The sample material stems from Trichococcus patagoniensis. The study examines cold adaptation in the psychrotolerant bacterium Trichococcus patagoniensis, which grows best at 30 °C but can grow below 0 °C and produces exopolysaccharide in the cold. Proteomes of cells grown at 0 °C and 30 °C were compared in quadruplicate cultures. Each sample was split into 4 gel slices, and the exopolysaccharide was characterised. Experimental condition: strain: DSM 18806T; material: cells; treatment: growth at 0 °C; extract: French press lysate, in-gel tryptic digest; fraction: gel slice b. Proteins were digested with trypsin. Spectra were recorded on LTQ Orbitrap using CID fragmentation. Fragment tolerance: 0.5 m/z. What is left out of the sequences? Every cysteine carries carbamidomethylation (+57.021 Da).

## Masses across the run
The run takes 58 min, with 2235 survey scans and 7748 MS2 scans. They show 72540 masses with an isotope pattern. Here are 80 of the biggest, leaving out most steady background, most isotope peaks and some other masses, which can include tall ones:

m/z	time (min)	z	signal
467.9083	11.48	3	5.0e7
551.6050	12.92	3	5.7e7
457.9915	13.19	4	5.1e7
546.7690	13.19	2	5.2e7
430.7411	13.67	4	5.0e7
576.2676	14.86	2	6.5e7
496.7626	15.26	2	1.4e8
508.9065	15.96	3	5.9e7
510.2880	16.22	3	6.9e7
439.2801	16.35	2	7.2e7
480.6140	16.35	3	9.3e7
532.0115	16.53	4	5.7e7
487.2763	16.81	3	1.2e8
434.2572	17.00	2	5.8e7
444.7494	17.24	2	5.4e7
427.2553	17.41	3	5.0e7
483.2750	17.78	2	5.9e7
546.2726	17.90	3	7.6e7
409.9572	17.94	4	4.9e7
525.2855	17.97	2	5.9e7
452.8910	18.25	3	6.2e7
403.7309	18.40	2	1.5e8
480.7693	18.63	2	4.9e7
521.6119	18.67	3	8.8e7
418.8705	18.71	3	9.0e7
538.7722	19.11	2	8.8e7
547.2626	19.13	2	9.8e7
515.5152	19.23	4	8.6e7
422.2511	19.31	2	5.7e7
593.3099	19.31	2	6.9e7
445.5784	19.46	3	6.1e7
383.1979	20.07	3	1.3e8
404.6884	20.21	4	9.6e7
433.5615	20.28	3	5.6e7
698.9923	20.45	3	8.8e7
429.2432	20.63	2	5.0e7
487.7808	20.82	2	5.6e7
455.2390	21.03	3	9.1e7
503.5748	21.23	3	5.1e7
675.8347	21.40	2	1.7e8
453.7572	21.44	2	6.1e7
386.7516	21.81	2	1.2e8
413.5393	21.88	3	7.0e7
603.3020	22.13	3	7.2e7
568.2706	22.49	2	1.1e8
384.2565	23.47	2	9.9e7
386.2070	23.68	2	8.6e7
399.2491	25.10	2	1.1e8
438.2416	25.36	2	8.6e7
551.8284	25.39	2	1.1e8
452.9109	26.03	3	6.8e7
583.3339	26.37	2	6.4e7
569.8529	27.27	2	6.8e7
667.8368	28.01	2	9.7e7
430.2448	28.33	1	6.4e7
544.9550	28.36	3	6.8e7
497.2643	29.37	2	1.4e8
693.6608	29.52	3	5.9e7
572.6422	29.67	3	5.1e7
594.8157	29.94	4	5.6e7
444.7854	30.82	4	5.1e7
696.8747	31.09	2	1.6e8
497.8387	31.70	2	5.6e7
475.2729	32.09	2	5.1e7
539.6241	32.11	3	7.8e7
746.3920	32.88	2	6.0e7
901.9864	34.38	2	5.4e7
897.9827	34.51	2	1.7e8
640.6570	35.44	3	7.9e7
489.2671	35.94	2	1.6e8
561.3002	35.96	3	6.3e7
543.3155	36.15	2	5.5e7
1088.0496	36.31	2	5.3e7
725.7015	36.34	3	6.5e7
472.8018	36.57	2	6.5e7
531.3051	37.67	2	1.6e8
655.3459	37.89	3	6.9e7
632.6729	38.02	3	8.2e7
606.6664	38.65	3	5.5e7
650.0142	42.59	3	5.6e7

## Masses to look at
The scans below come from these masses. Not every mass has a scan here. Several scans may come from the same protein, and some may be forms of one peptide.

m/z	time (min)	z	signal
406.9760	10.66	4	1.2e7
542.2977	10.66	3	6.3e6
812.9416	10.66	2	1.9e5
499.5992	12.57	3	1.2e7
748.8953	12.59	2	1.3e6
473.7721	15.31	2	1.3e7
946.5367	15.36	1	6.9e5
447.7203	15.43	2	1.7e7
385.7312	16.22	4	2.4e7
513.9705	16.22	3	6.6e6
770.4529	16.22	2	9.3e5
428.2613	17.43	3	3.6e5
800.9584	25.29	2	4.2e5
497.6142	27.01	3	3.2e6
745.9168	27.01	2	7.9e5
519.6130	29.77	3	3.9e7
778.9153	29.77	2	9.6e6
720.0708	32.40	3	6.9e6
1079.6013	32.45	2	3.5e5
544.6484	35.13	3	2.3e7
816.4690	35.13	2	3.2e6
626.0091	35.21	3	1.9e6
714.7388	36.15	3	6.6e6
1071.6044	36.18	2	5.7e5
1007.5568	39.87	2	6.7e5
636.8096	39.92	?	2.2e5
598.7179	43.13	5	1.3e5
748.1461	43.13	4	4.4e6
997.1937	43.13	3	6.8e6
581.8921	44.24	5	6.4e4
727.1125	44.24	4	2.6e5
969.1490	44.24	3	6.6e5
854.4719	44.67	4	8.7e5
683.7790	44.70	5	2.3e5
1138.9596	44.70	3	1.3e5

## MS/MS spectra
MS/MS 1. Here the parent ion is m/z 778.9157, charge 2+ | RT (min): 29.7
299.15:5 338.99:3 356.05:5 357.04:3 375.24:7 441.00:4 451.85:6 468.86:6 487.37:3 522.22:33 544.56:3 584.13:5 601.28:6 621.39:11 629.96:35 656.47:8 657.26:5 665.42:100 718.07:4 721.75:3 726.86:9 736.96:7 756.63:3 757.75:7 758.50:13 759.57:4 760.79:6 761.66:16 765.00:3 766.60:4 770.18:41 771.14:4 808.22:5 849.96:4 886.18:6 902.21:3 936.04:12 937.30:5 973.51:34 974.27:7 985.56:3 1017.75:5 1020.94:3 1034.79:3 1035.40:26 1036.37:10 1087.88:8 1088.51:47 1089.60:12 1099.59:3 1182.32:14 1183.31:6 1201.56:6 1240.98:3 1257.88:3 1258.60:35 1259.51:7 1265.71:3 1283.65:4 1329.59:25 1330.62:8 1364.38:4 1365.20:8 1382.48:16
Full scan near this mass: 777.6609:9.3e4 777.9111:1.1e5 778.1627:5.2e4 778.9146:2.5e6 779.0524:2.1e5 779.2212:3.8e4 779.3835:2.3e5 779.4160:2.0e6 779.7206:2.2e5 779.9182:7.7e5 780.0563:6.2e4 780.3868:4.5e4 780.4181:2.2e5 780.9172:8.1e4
Proposed peptides:
1. NIAGIDSQHVFTVR	secure
Protein: NADPH-dependent 2,4-dienoyl-CoA reductase/sulfur reductase-like enzyme (C8U37_10848, A0A2T5IKY5)
Assignments:
b3: 299.15
b4-NH3: 338.99
b4: 356.05
y3: 375.24
y8 2+: 487.37
y4: 522.22
b6: 584.13
y10 2+: 601.28
y5: 621.39
y11 2+: 629.96
y12-H2O 2+: 656.47
y12 2+: 665.42
y6: 758.50
y6 M+1: 759.57
precursor-H2O 2+: 770.18
y8: 973.51
b10: 1035.40
b10 M+1: 1036.37
y9: 1088.51
y9 M+1: 1089.60
b11: 1182.32
b11 M+1: 1183.31
y10: 1201.56
y11: 1258.60
y11 M+1: 1259.51
b12: 1283.65
y12: 1329.59
y12 M+1: 1330.62
b13: 1382.48

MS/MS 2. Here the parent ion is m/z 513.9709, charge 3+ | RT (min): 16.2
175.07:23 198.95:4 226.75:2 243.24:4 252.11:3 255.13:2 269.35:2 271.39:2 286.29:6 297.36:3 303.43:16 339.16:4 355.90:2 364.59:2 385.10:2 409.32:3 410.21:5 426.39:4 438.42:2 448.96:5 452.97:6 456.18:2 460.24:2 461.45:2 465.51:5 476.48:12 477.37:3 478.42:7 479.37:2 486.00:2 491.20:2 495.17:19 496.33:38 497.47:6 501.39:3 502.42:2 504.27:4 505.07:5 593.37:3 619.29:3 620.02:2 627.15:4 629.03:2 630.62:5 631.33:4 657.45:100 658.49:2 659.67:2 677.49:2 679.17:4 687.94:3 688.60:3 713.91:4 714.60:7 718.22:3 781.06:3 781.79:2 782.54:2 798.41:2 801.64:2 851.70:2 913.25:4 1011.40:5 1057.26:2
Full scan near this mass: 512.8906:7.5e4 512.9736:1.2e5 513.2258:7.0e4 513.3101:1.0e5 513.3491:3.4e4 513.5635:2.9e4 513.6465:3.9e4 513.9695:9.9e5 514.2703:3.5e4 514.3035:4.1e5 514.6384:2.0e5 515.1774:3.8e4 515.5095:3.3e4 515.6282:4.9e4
Proposed peptides:
1. ILGAQAIGKGNVDKR	secure
Protein: NADPH-dependent 2,4-dienoyl-CoA reductase/sulfur reductase-like enzyme (C8U37_10848, A0A2T5IKY5)
Assignments:
y1: 175.07
y2: 303.43
y14 3+: 476.48
y11 2+: 593.37
b13 2+: 619.29
y5: 631.33
y13 2+: 657.45
y14 2+: 713.91

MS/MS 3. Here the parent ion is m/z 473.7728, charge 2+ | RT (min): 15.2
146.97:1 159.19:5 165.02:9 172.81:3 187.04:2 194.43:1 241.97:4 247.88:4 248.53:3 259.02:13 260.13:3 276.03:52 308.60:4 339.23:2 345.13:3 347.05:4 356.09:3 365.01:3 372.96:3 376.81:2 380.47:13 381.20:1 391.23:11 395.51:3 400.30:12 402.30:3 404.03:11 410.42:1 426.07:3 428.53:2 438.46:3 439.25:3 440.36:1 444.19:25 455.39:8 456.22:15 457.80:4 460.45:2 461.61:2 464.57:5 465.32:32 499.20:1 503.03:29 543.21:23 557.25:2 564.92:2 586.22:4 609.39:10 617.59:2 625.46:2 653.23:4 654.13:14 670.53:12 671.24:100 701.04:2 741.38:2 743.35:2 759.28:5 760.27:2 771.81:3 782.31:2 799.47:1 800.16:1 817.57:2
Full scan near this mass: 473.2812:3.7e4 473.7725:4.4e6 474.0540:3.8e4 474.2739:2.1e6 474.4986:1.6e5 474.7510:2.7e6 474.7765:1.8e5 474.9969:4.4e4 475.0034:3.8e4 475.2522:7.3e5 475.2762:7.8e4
Proposed peptides:
1. FQQVPVTK	secure
Protein: NADPH-dependent 2,4-dienoyl-CoA reductase/sulfur reductase-like enzyme (C8U37_10848, A0A2T5IKY5)
Assignments:
b2-NH3: 259.02
b2: 276.03
y3: 347.05
y7-H2O 2+: 391.23
y7 2+: 400.30
b3: 404.03
y4-H2O: 426.07
y4: 444.19
precursor-H2O 2+: 464.57
b4: 503.03
y5: 543.21
y6-H2O: 653.23
y6: 671.24

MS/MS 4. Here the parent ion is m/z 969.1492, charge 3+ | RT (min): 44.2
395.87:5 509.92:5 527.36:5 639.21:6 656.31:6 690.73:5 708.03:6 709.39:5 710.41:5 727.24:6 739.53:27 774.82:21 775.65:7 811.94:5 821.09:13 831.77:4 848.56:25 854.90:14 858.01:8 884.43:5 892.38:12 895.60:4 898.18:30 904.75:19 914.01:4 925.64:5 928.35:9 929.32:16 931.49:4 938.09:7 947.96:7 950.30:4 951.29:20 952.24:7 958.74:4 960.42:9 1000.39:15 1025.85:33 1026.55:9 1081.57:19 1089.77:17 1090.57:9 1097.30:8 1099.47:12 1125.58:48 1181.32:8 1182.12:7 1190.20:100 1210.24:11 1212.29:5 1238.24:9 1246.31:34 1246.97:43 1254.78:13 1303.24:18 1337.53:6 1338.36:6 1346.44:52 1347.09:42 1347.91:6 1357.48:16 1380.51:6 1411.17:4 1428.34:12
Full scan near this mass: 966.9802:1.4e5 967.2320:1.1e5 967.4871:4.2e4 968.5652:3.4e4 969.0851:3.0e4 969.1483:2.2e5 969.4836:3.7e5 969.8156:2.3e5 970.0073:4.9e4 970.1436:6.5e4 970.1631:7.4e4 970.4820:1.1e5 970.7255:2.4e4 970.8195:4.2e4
Proposed peptides:
1. NVSLIEAQNQIM[Oxidation]APFDFDM[Oxidation]AQILHK	secure
Protein: NADPH-dependent 2,4-dienoyl-CoA reductase/sulfur reductase-like enzyme (C8U37_10848, A0A2T5IKY5)
Assignments:
b5: 527.36
b6: 656.31
b7-NH3: 710.41
y12 2+: 739.53
y13 2+: 774.82
y14 2+: 848.56
y23 3+: 898.18
y15 2+: 904.75
y17 2+ or b18 2+: 1025.85
b19 2+: 1099.47
y19 2+: 1125.58
y20 2+: 1190.20
y21 2+: 1246.97
y22 2+: 1303.24
y23 2+: 1346.44
b12: 1357.48

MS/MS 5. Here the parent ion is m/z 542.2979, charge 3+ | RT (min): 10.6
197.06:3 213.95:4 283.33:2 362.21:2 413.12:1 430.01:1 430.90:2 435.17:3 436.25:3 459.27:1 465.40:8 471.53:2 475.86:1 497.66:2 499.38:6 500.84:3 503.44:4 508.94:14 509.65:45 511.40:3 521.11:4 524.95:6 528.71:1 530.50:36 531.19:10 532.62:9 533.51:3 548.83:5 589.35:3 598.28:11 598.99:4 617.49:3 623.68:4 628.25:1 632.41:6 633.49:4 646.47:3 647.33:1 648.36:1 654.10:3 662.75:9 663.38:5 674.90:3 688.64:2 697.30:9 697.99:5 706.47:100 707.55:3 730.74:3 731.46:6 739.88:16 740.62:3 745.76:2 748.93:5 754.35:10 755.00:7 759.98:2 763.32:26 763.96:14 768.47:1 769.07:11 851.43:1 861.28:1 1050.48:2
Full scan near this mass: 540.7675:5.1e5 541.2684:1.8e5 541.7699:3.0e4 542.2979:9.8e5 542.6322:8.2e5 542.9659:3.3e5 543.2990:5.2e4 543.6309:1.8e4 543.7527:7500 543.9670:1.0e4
Proposed peptides:
1. VNSEVVHINRDSKK	secure
Protein: NADPH-dependent 2,4-dienoyl-CoA reductase/sulfur reductase-like enzyme (C8U37_10848, A0A2T5IKY5)
Assignments:
b2-NH3: 197.06
b2: 213.95
y12-H2O 3+: 465.40
y8 2+: 499.38
y13 3+: 509.65
y9 2+: 548.83
y10 2+: 598.28
b11 2+: 632.41
y11 2+: 662.75
y12-H2O 2+: 697.30
y12 2+: 706.47
b13 2+: 739.88
y13-H2O 2+: 754.35
y13 2+: 763.32

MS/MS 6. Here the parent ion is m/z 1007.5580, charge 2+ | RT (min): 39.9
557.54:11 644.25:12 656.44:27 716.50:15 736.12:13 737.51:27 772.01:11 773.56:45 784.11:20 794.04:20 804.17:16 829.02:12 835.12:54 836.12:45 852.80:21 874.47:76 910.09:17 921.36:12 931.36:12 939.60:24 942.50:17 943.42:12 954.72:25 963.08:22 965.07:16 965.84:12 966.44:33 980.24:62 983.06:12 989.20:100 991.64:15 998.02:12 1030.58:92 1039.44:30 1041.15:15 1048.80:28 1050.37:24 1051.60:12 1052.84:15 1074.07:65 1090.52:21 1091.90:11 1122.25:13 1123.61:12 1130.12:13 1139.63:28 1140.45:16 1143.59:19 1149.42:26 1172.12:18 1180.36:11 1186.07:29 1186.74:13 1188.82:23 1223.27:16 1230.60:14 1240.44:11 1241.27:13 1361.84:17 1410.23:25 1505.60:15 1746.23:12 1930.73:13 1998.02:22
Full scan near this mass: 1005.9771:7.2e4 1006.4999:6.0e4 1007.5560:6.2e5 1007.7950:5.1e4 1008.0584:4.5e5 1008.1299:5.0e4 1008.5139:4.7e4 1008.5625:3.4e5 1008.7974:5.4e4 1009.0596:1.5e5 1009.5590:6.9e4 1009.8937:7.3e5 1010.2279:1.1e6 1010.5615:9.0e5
Proposed peptides:
1. IAAQAVVMSIGVTPETSLAR	probable
Protein: NADPH-dependent 2,4-dienoyl-CoA reductase/sulfur reductase-like enzyme (C8U37_10848, A0A2T5IKY5)
Assignments:
y7: 773.56
y8: 874.47
b10-H2O: 966.44
y10: 1030.58
b12-NH3: 1123.61
y11: 1143.59
y12: 1230.60
y13: 1361.84

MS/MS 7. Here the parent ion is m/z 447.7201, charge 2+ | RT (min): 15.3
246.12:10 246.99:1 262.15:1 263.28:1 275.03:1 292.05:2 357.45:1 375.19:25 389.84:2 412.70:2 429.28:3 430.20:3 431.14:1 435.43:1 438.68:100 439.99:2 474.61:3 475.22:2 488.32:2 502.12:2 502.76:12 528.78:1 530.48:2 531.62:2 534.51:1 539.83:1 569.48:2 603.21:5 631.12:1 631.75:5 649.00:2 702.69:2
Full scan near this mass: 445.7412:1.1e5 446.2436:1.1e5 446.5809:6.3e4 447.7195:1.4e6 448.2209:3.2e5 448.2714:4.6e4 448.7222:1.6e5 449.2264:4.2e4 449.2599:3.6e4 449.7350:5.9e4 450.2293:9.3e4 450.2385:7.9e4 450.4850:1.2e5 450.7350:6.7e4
Proposed peptides:
1. QYDIEAR	favoured
Protein: NADPH-dependent 2,4-dienoyl-CoA reductase/sulfur reductase-like enzyme (C8U37_10848, A0A2T5IKY5), if the peptide is right
Assignments:
y2: 246.12
y3: 375.19
precursor-H2O 2+: 438.68
b4-H2O: 502.12
y5: 603.21

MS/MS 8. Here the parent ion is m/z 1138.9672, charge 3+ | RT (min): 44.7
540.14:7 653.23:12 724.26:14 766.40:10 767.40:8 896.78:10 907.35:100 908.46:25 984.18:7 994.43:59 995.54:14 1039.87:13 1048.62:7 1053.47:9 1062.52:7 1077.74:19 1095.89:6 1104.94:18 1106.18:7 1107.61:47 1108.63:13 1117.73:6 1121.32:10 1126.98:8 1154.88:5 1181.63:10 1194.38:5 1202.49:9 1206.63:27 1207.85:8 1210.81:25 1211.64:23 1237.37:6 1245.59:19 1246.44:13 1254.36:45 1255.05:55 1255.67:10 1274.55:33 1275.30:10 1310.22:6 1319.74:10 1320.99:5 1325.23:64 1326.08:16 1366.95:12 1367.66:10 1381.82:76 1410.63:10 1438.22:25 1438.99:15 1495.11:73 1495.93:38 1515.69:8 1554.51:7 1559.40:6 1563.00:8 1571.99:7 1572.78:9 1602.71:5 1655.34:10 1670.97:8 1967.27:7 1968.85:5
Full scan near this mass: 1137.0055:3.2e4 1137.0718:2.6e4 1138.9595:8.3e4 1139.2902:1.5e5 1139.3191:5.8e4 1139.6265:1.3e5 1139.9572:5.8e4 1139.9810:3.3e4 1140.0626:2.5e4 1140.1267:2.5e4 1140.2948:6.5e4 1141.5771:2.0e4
Proposed peptides:
1. IAIKNLITGEQYEESYDKLVLSPGASPILPR	secure
Protein: NADPH-dependent 2,4-dienoyl-CoA reductase/sulfur reductase-like enzyme (C8U37_10848, A0A2T5IKY5)
Assignments:
b5: 540.14
b6: 653.23
y14 2+: 724.26
b7: 766.40
y9: 907.35
y9 M+1: 908.46
y10: 994.43
y10 M+1: 995.54
b10: 1053.47
y29 3+: 1077.74
b19 2+: 1104.94
y11: 1107.61
y11 M+1: 1108.63
y20 2+: 1117.73
b20 2+: 1154.88
b11 or y21 2+: 1181.63
b21-H2O 2+ or b21-NH3 2+: 1202.49
y12: 1206.63
b21 2+: 1210.81
b22-H2O 2+: 1245.59
b22 2+: 1255.05
y23 2+: 1274.55
y13: 1319.74
y24 2+: 1325.23
b25 2+: 1366.95
y25 2+: 1381.82
b26 2+: 1410.63
y26 2+: 1438.22
y27 2+: 1495.11
b28 2+: 1515.69
y28 2+: 1559.40
y15: 1563.00
b29 2+: 1572.78
b14: 1602.71

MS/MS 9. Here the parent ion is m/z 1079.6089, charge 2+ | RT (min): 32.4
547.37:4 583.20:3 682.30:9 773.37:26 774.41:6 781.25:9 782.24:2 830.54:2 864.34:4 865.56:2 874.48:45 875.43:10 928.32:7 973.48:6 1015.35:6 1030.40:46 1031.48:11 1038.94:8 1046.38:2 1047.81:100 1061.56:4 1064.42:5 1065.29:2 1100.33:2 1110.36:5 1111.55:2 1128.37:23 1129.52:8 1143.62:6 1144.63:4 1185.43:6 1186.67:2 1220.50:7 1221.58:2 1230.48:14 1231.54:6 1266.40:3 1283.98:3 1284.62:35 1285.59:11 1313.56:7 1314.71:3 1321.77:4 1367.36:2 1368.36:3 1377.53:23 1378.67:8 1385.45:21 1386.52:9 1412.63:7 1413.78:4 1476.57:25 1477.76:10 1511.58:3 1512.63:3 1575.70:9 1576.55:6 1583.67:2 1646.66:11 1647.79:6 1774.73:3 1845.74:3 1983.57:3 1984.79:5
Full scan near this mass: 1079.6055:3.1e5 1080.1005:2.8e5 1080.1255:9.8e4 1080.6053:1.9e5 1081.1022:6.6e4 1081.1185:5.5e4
Against scan 6, this peptide measures about 144.10 Da heavier. Shared peaks include scan 6's y7, y8, y10 and y12.
Proposed peptides:
1. KIAAQAVVM[Oxidation]SIGVTPETSLAR	secure
Protein: NADPH-dependent 2,4-dienoyl-CoA reductase/sulfur reductase-like enzyme (C8U37_10848, A0A2T5IKY5)
Assignments:
b6: 583.20
b7: 682.30
y7: 773.37
y7 M+1: 774.41
b8: 781.25
b8 M+1: 782.24
y8: 874.48
y8 M+1: 875.43
b9: 928.32
y9: 973.48
b10: 1015.35
y10: 1030.40
y10 M+1: 1031.48
b11: 1128.37
b11 M+1: 1129.52
b12: 1185.43
y12: 1230.48
y12 M+1: 1231.54
b13: 1284.62
b13 M+1: 1285.59
y13: 1377.53
y13 M+1: 1378.67
b14: 1385.45
b14 M+1: 1386.52
y14: 1476.57
y14 M+1: 1477.76
y15: 1575.70
y15 M+1: 1576.55
a16: 1583.67
y16: 1646.66
y16 M+1: 1647.79
y17: 1774.73
y18: 1845.74

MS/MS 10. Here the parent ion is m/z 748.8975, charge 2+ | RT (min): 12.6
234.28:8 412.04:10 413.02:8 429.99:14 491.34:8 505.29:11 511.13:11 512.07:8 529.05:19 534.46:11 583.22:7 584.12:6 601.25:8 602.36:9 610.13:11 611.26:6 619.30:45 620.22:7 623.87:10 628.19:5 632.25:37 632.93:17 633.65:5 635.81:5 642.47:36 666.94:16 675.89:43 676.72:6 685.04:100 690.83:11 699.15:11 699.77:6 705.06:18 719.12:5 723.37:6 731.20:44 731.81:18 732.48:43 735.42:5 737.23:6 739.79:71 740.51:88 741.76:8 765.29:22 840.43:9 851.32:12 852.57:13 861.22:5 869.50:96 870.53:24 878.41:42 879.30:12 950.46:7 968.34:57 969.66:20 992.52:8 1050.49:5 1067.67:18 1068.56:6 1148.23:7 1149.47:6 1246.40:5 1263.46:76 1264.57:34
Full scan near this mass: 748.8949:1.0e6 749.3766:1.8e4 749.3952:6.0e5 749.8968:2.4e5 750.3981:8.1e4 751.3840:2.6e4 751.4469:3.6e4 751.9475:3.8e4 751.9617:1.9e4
Relative to scan 5, this peptide measures about 128.09 Da lighter. Recurring here: that scan's b11 2+. Shifted by that mass, divided by the ion's charge: that scan's b13 2+ to 675.89 (b12 2+ here), y10 2+ to 534.46 (y9 2+ here), y12 2+ to 642.47 (y11 2+ here), y13 2+ to 699.15 (y12 2+ here).
Proposed peptides:
1. VNSEVVHINRDSK	secure
Protein: NADPH-dependent 2,4-dienoyl-CoA reductase/sulfur reductase-like enzyme (C8U37_10848, A0A2T5IKY5)
Assignments:
y2: 234.28
b4-H2O: 412.04
b4: 429.99
y4: 505.29
b5-H2O: 511.13
b5: 529.05
y9 2+: 534.46
y5-H2O: 601.25
y5-NH3: 602.36
b6-H2O: 610.13
y5: 619.30
y5 M+1: 620.22
b6: 628.19
b11 2+: 632.25
y11 2+: 642.47
b12 2+: 675.89
y12 2+: 699.15
y6: 732.48
a7: 737.23
precursor-H2O 2+: 739.79
b7: 765.29
y7-H2O: 851.32
y7: 869.50
y7 M+1: 870.53
b8: 878.41
b8 M+1: 879.30
y8-H2O: 950.46
y8: 968.34
b9: 992.52
y9-NH3: 1050.49
y9: 1067.67
y9 M+1: 1068.56
b11-NH3: 1246.40
b11: 1263.46
b11 M+1: 1264.57

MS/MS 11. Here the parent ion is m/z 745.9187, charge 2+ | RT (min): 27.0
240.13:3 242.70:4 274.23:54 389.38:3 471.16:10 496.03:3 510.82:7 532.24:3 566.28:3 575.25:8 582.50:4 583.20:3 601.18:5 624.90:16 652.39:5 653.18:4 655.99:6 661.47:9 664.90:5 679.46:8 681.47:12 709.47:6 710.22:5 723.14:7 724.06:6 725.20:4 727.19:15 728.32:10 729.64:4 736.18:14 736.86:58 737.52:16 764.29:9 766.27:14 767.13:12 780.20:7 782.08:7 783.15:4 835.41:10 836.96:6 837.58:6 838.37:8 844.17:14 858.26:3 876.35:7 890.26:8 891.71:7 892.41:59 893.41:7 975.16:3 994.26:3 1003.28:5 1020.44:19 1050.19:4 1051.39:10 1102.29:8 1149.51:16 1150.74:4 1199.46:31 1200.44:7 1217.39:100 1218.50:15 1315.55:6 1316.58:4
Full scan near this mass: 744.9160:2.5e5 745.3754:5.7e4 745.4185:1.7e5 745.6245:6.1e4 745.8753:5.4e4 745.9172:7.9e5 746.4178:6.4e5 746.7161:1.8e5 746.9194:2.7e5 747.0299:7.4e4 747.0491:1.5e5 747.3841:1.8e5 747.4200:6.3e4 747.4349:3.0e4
Proposed peptides:
1. ELVEKGAYIVDVR	secure
Protein: NADPH-dependent 2,4-dienoyl-CoA reductase/sulfur reductase-like enzyme (C8U37_10848, A0A2T5IKY5)
Assignments:
y2: 274.23
b4: 471.16
y9 2+: 510.82
y10 2+: 575.25
y5-H2O: 583.20
y5: 601.18
y11 2+: 624.90
y12 2+: 681.47
b7-NH3: 710.22
b7: 727.19
precursor-H2O 2+: 736.86
y6: 764.29
y7: 835.41
b8: 890.26
y8: 892.41
y8 M+1: 893.41
y9: 1020.44
y10: 1149.51
b11-H2O: 1199.46
b11: 1217.39
b11 M+1: 1218.50
b12: 1316.58

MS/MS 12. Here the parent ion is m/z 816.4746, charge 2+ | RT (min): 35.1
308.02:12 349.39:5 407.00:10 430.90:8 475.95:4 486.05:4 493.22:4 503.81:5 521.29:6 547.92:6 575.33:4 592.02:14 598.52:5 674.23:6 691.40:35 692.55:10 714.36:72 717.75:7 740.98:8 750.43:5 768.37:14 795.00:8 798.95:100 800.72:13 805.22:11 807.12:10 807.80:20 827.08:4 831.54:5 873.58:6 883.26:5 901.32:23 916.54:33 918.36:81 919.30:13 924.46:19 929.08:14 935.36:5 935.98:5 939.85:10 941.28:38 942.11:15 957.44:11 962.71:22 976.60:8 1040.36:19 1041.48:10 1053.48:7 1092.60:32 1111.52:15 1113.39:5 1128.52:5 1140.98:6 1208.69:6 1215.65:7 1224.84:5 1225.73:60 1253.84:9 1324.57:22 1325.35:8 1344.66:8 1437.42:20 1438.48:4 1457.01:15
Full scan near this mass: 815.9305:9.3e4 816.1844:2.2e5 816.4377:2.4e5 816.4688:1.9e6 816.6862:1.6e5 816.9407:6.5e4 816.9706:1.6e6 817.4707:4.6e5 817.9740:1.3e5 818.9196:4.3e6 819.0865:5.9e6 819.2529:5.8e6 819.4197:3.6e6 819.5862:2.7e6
Proposed peptides:
1. GHLVNAVNIPLSELR	secure
Protein: NADPH-dependent 2,4-dienoyl-CoA reductase/sulfur reductase-like enzyme (C8U37_10848, A0A2T5IKY5)
Assignments:
b3: 308.02
b4: 407.00
y4-H2O: 486.05
a5: 493.22
b5: 521.29
b6-NH3: 575.33
b6: 592.02
b7-NH3: 674.23
b7: 691.40
b7 M+1: 692.55
y6: 714.36
b8: 805.22
precursor-H2O 2+: 807.12
b9-NH3: 901.32
b9: 918.36
b9 M+1: 919.30
y8-NH3: 924.46
y8: 941.28
y8 M+1: 942.11
y9: 1040.36
y9 M+1: 1041.48
y10: 1111.52
b11: 1128.52
b12: 1215.65
y11: 1225.73
y12: 1324.57
b13: 1344.66

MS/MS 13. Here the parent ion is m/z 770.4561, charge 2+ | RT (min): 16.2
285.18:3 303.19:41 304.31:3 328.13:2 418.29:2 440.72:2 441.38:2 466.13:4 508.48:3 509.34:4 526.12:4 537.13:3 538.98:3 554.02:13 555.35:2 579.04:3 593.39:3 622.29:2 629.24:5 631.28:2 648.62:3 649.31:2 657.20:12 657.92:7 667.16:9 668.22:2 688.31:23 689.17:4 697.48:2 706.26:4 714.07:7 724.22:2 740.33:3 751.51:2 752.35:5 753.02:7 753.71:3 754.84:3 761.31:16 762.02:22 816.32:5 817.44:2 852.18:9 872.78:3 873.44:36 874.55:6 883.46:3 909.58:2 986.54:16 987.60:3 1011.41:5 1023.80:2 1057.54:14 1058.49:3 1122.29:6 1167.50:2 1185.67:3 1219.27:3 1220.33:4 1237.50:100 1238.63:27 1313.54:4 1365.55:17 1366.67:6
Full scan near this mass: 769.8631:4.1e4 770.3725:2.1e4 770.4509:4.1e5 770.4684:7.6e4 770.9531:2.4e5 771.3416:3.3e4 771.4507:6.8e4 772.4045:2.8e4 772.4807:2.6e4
The same neutral mass as scan 2, at another charge and at about the same time. The peaks in common include scan 2's y2, y5 and y13 2+.
Proposed peptides:
1. ILGAQAIGKGNVDKR	secure
Protein: NADPH-dependent 2,4-dienoyl-CoA reductase/sulfur reductase-like enzyme (C8U37_10848, A0A2T5IKY5)
Assignments:
y2: 303.19
b5-NH3: 466.13
a6: 526.12
b6-NH3: 537.13
b6: 554.02
y5: 631.28
b7-H2O: 649.31
y13 2+: 657.20
b7: 667.16
b7 M+1: 668.22
y6: 688.31
y6 M+1: 689.17
b8-H2O: 706.26
b8: 724.22
precursor-H2O 2+: 761.31
y7: 816.32
y7 M+1: 817.44
b9: 852.18
y8: 873.44
y8 M+1: 874.55
b10: 909.58
y9: 986.54
y9 M+1: 987.60
y10: 1057.54
y10 M+1: 1058.49
y11-H2O: 1167.50
b13: 1237.50
b13 M+1: 1238.63
y13: 1313.54
b14: 1365.55
b14 M+1: 1366.67

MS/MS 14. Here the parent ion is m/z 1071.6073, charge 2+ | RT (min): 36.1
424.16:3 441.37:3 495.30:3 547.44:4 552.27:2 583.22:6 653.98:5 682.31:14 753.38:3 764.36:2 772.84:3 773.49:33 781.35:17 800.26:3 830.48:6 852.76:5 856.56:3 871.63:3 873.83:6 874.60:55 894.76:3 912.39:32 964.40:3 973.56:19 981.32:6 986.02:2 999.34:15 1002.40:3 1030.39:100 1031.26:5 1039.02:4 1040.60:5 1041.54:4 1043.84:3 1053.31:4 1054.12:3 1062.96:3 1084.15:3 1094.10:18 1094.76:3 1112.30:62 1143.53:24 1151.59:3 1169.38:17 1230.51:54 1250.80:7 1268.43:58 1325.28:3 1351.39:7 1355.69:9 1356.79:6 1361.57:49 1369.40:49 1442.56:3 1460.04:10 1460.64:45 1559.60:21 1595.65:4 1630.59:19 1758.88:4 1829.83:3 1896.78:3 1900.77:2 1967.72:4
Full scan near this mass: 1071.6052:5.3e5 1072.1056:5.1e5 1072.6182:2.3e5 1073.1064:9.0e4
Compared with scan 9, the neutral mass is about 16.00 Da lighter. Shared peaks include that scan's b6, b7, b8, y7, y8, y9, y10 and y12. Moved by the same mass: that scan's b9 to 912.39, b10 to 999.34, b11 to 1112.30, b12 to 1169.38, b13 to 1268.43.
Proposed peptides:
1. KIAAQAVVMSIGVTPETSLAR	secure
Protein: NADPH-dependent 2,4-dienoyl-CoA reductase/sulfur reductase-like enzyme (C8U37_10848, A0A2T5IKY5)
Assignments:
b5-NH3: 495.30
b6: 583.22
b7: 682.31
a8: 753.38
b8-NH3: 764.36
y7: 773.49
b8: 781.35
y8: 874.60
b9: 912.39
y9: 973.56
b10-H2O: 981.32
b10: 999.34
y10: 1030.39
y10 M+1: 1031.26
b11: 1112.30
y11: 1143.53
b12-H2O: 1151.59
b12: 1169.38
y12: 1230.51
b13: 1268.43
y13: 1361.57
b14: 1369.40
y14-H2O: 1442.56
y14: 1460.64
y15: 1559.60
b16: 1595.65
y16: 1630.59
y17: 1758.88
y18: 1829.83
b19: 1896.78
y19: 1900.77

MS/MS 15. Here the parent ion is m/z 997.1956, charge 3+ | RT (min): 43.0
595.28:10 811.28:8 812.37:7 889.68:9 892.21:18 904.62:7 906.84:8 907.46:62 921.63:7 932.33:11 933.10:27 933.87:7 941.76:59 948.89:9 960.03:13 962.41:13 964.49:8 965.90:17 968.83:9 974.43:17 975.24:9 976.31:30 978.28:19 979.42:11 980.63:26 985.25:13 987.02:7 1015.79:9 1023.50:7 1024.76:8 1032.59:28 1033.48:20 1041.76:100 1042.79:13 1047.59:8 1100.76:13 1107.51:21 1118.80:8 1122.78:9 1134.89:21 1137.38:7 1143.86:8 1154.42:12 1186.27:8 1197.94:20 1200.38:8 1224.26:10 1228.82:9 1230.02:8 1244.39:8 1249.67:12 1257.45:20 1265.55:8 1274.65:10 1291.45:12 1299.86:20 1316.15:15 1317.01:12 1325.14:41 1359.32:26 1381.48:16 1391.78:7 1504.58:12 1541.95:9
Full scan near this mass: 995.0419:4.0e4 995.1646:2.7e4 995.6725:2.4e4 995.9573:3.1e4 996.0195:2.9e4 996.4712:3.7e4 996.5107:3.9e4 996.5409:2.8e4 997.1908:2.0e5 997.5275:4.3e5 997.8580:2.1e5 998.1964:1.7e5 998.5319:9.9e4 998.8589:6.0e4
Compared with scan 8, this peptide measures about 425.31 Da lighter. Recurring here: scan 8's y9, y11, y23 2+ and y24 2+. Moved by the same mass, divided by the ion's charge: scan 8's b20 2+ to 941.76 (b16 2+ here), b26 2+ to 1197.94 (b22 2+ here).
Proposed peptides:
1. NLITGEQYEESYDKLVLSPGASPILPR	probable
Protein: NADPH-dependent 2,4-dienoyl-CoA reductase/sulfur reductase-like enzyme (C8U37_10848, A0A2T5IKY5)
Assignments:
y5: 595.28
y9: 907.46
y25 3+: 921.63
b16-H2O 2+: 933.10
b16 2+: 941.76
b18 2+: 1041.76
y11: 1107.51
b22 2+: 1197.94
y23-H2O 2+: 1265.55
y23 2+: 1274.65
y24 2+: 1325.14

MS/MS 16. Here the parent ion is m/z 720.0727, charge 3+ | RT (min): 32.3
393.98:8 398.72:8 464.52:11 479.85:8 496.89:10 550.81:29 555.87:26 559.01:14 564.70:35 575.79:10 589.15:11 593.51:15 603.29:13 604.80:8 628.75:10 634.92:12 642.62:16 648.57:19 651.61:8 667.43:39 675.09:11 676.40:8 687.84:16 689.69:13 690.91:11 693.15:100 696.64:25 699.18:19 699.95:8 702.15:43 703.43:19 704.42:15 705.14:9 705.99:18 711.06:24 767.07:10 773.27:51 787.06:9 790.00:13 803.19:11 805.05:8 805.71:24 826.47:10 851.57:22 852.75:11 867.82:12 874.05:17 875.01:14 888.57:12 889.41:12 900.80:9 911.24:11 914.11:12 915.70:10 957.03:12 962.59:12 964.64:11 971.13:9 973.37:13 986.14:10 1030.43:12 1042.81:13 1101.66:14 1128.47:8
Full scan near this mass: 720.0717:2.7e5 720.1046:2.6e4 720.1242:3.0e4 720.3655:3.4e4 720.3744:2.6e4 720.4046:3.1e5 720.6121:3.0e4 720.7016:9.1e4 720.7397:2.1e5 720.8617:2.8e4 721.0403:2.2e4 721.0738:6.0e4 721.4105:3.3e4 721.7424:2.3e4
Same neutral mass as scan 9, at another charge and at about the same time. The peaks in common include scan 9's b11, y7, y9 and y10.
Proposed peptides:
1. KIAAQAVVM[Oxidation]SIGVTPETSLAR	probable
Protein: NADPH-dependent 2,4-dienoyl-CoA reductase/sulfur reductase-like enzyme (C8U37_10848, A0A2T5IKY5)
Assignments:
b11 2+: 564.70
b12 2+: 593.51
y6: 676.40
b14 2+: 693.15
y7: 773.27
b19 2+: 957.03
y9: 973.37
y10: 1030.43
b11: 1128.47

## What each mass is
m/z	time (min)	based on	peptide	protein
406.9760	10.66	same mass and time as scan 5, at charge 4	VNSEVVHINRDSKK	NADPH-dependent 2,4-dienoyl-CoA reductase/sulfur reductase-like enzyme (A0A2T5IKY5)
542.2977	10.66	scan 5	VNSEVVHINRDSKK	NADPH-dependent 2,4-dienoyl-CoA reductase/sulfur reductase-like enzyme (A0A2T5IKY5)
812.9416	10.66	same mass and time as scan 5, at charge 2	VNSEVVHINRDSKK	NADPH-dependent 2,4-dienoyl-CoA reductase/sulfur reductase-like enzyme (A0A2T5IKY5)
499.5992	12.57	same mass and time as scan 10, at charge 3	VNSEVVHINRDSK	NADPH-dependent 2,4-dienoyl-CoA reductase/sulfur reductase-like enzyme (A0A2T5IKY5)
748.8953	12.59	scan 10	VNSEVVHINRDSK	NADPH-dependent 2,4-dienoyl-CoA reductase/sulfur reductase-like enzyme (A0A2T5IKY5)
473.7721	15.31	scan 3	FQQVPVTK	NADPH-dependent 2,4-dienoyl-CoA reductase/sulfur reductase-like enzyme (A0A2T5IKY5)
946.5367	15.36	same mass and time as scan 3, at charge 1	FQQVPVTK	NADPH-dependent 2,4-dienoyl-CoA reductase/sulfur reductase-like enzyme (A0A2T5IKY5)
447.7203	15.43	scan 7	QYDIEAR (uncertain)	NADPH-dependent 2,4-dienoyl-CoA reductase/sulfur reductase-like enzyme (A0A2T5IKY5), if the peptide is right
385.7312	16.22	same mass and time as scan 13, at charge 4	ILGAQAIGKGNVDKR	NADPH-dependent 2,4-dienoyl-CoA reductase/sulfur reductase-like enzyme (A0A2T5IKY5)
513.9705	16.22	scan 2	ILGAQAIGKGNVDKR	NADPH-dependent 2,4-dienoyl-CoA reductase/sulfur reductase-like enzyme (A0A2T5IKY5)
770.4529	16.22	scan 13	ILGAQAIGKGNVDKR	NADPH-dependent 2,4-dienoyl-CoA reductase/sulfur reductase-like enzyme (A0A2T5IKY5)
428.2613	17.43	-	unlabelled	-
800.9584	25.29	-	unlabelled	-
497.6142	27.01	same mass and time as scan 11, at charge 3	ELVEKGAYIVDVR	NADPH-dependent 2,4-dienoyl-CoA reductase/sulfur reductase-like enzyme (A0A2T5IKY5)
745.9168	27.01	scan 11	ELVEKGAYIVDVR	NADPH-dependent 2,4-dienoyl-CoA reductase/sulfur reductase-like enzyme (A0A2T5IKY5)
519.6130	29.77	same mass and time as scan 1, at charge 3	NIAGIDSQHVFTVR	NADPH-dependent 2,4-dienoyl-CoA reductase/sulfur reductase-like enzyme (A0A2T5IKY5)
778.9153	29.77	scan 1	NIAGIDSQHVFTVR	NADPH-dependent 2,4-dienoyl-CoA reductase/sulfur reductase-like enzyme (A0A2T5IKY5)
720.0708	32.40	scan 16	KIAAQAVVM[Oxidation]SIGVTPETSLAR	NADPH-dependent 2,4-dienoyl-CoA reductase/sulfur reductase-like enzyme (A0A2T5IKY5)
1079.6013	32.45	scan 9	KIAAQAVVM[Oxidation]SIGVTPETSLAR	NADPH-dependent 2,4-dienoyl-CoA reductase/sulfur reductase-like enzyme (A0A2T5IKY5)
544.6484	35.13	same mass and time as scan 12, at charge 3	GHLVNAVNIPLSELR	NADPH-dependent 2,4-dienoyl-CoA reductase/sulfur reductase-like enzyme (A0A2T5IKY5)
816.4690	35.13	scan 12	GHLVNAVNIPLSELR	NADPH-dependent 2,4-dienoyl-CoA reductase/sulfur reductase-like enzyme (A0A2T5IKY5)
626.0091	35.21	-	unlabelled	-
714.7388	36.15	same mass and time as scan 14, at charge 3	KIAAQAVVMSIGVTPETSLAR	NADPH-dependent 2,4-dienoyl-CoA reductase/sulfur reductase-like enzyme (A0A2T5IKY5)
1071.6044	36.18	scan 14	KIAAQAVVMSIGVTPETSLAR	NADPH-dependent 2,4-dienoyl-CoA reductase/sulfur reductase-like enzyme (A0A2T5IKY5)
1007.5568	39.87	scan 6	IAAQAVVMSIGVTPETSLAR	NADPH-dependent 2,4-dienoyl-CoA reductase/sulfur reductase-like enzyme (A0A2T5IKY5)
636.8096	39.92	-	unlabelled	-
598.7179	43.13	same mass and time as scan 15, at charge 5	NLITGEQYEESYDKLVLSPGASPILPR	NADPH-dependent 2,4-dienoyl-CoA reductase/sulfur reductase-like enzyme (A0A2T5IKY5)
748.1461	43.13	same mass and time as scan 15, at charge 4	NLITGEQYEESYDKLVLSPGASPILPR	NADPH-dependent 2,4-dienoyl-CoA reductase/sulfur reductase-like enzyme (A0A2T5IKY5)
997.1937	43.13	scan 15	NLITGEQYEESYDKLVLSPGASPILPR	NADPH-dependent 2,4-dienoyl-CoA reductase/sulfur reductase-like enzyme (A0A2T5IKY5)
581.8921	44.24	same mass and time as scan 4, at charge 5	NVSLIEAQNQIM[Oxidation]APFDFDM[Oxidation]AQILHK	NADPH-dependent 2,4-dienoyl-CoA reductase/sulfur reductase-like enzyme (A0A2T5IKY5)
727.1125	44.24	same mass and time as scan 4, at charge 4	NVSLIEAQNQIM[Oxidation]APFDFDM[Oxidation]AQILHK	NADPH-dependent 2,4-dienoyl-CoA reductase/sulfur reductase-like enzyme (A0A2T5IKY5)
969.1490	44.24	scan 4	NVSLIEAQNQIM[Oxidation]APFDFDM[Oxidation]AQILHK	NADPH-dependent 2,4-dienoyl-CoA reductase/sulfur reductase-like enzyme (A0A2T5IKY5)
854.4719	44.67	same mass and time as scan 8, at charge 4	IAIKNLITGEQYEESYDKLVLSPGASPILPR	NADPH-dependent 2,4-dienoyl-CoA reductase/sulfur reductase-like enzyme (A0A2T5IKY5)
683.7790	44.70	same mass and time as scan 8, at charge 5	IAIKNLITGEQYEESYDKLVLSPGASPILPR	NADPH-dependent 2,4-dienoyl-CoA reductase/sulfur reductase-like enzyme (A0A2T5IKY5)
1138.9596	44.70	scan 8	IAIKNLITGEQYEESYDKLVLSPGASPILPR	NADPH-dependent 2,4-dienoyl-CoA reductase/sulfur reductase-like enzyme (A0A2T5IKY5)

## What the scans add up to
- Scans 1, 2, 3, 4, 5, 6, 8, 9, 10, 11, 12, 13, 14, 15 and 16: 12 peptides of NADPH-dependent 2,4-dienoyl-CoA reductase/sulfur reductase-like enzyme (C8U37_10848, A0A2T5IKY5). These scans cover residues 78-136, 178-202, 232-252, 387-401, 451-458, 461-473 and 481-495 of its 565 residues. Scan 7 may belong here too.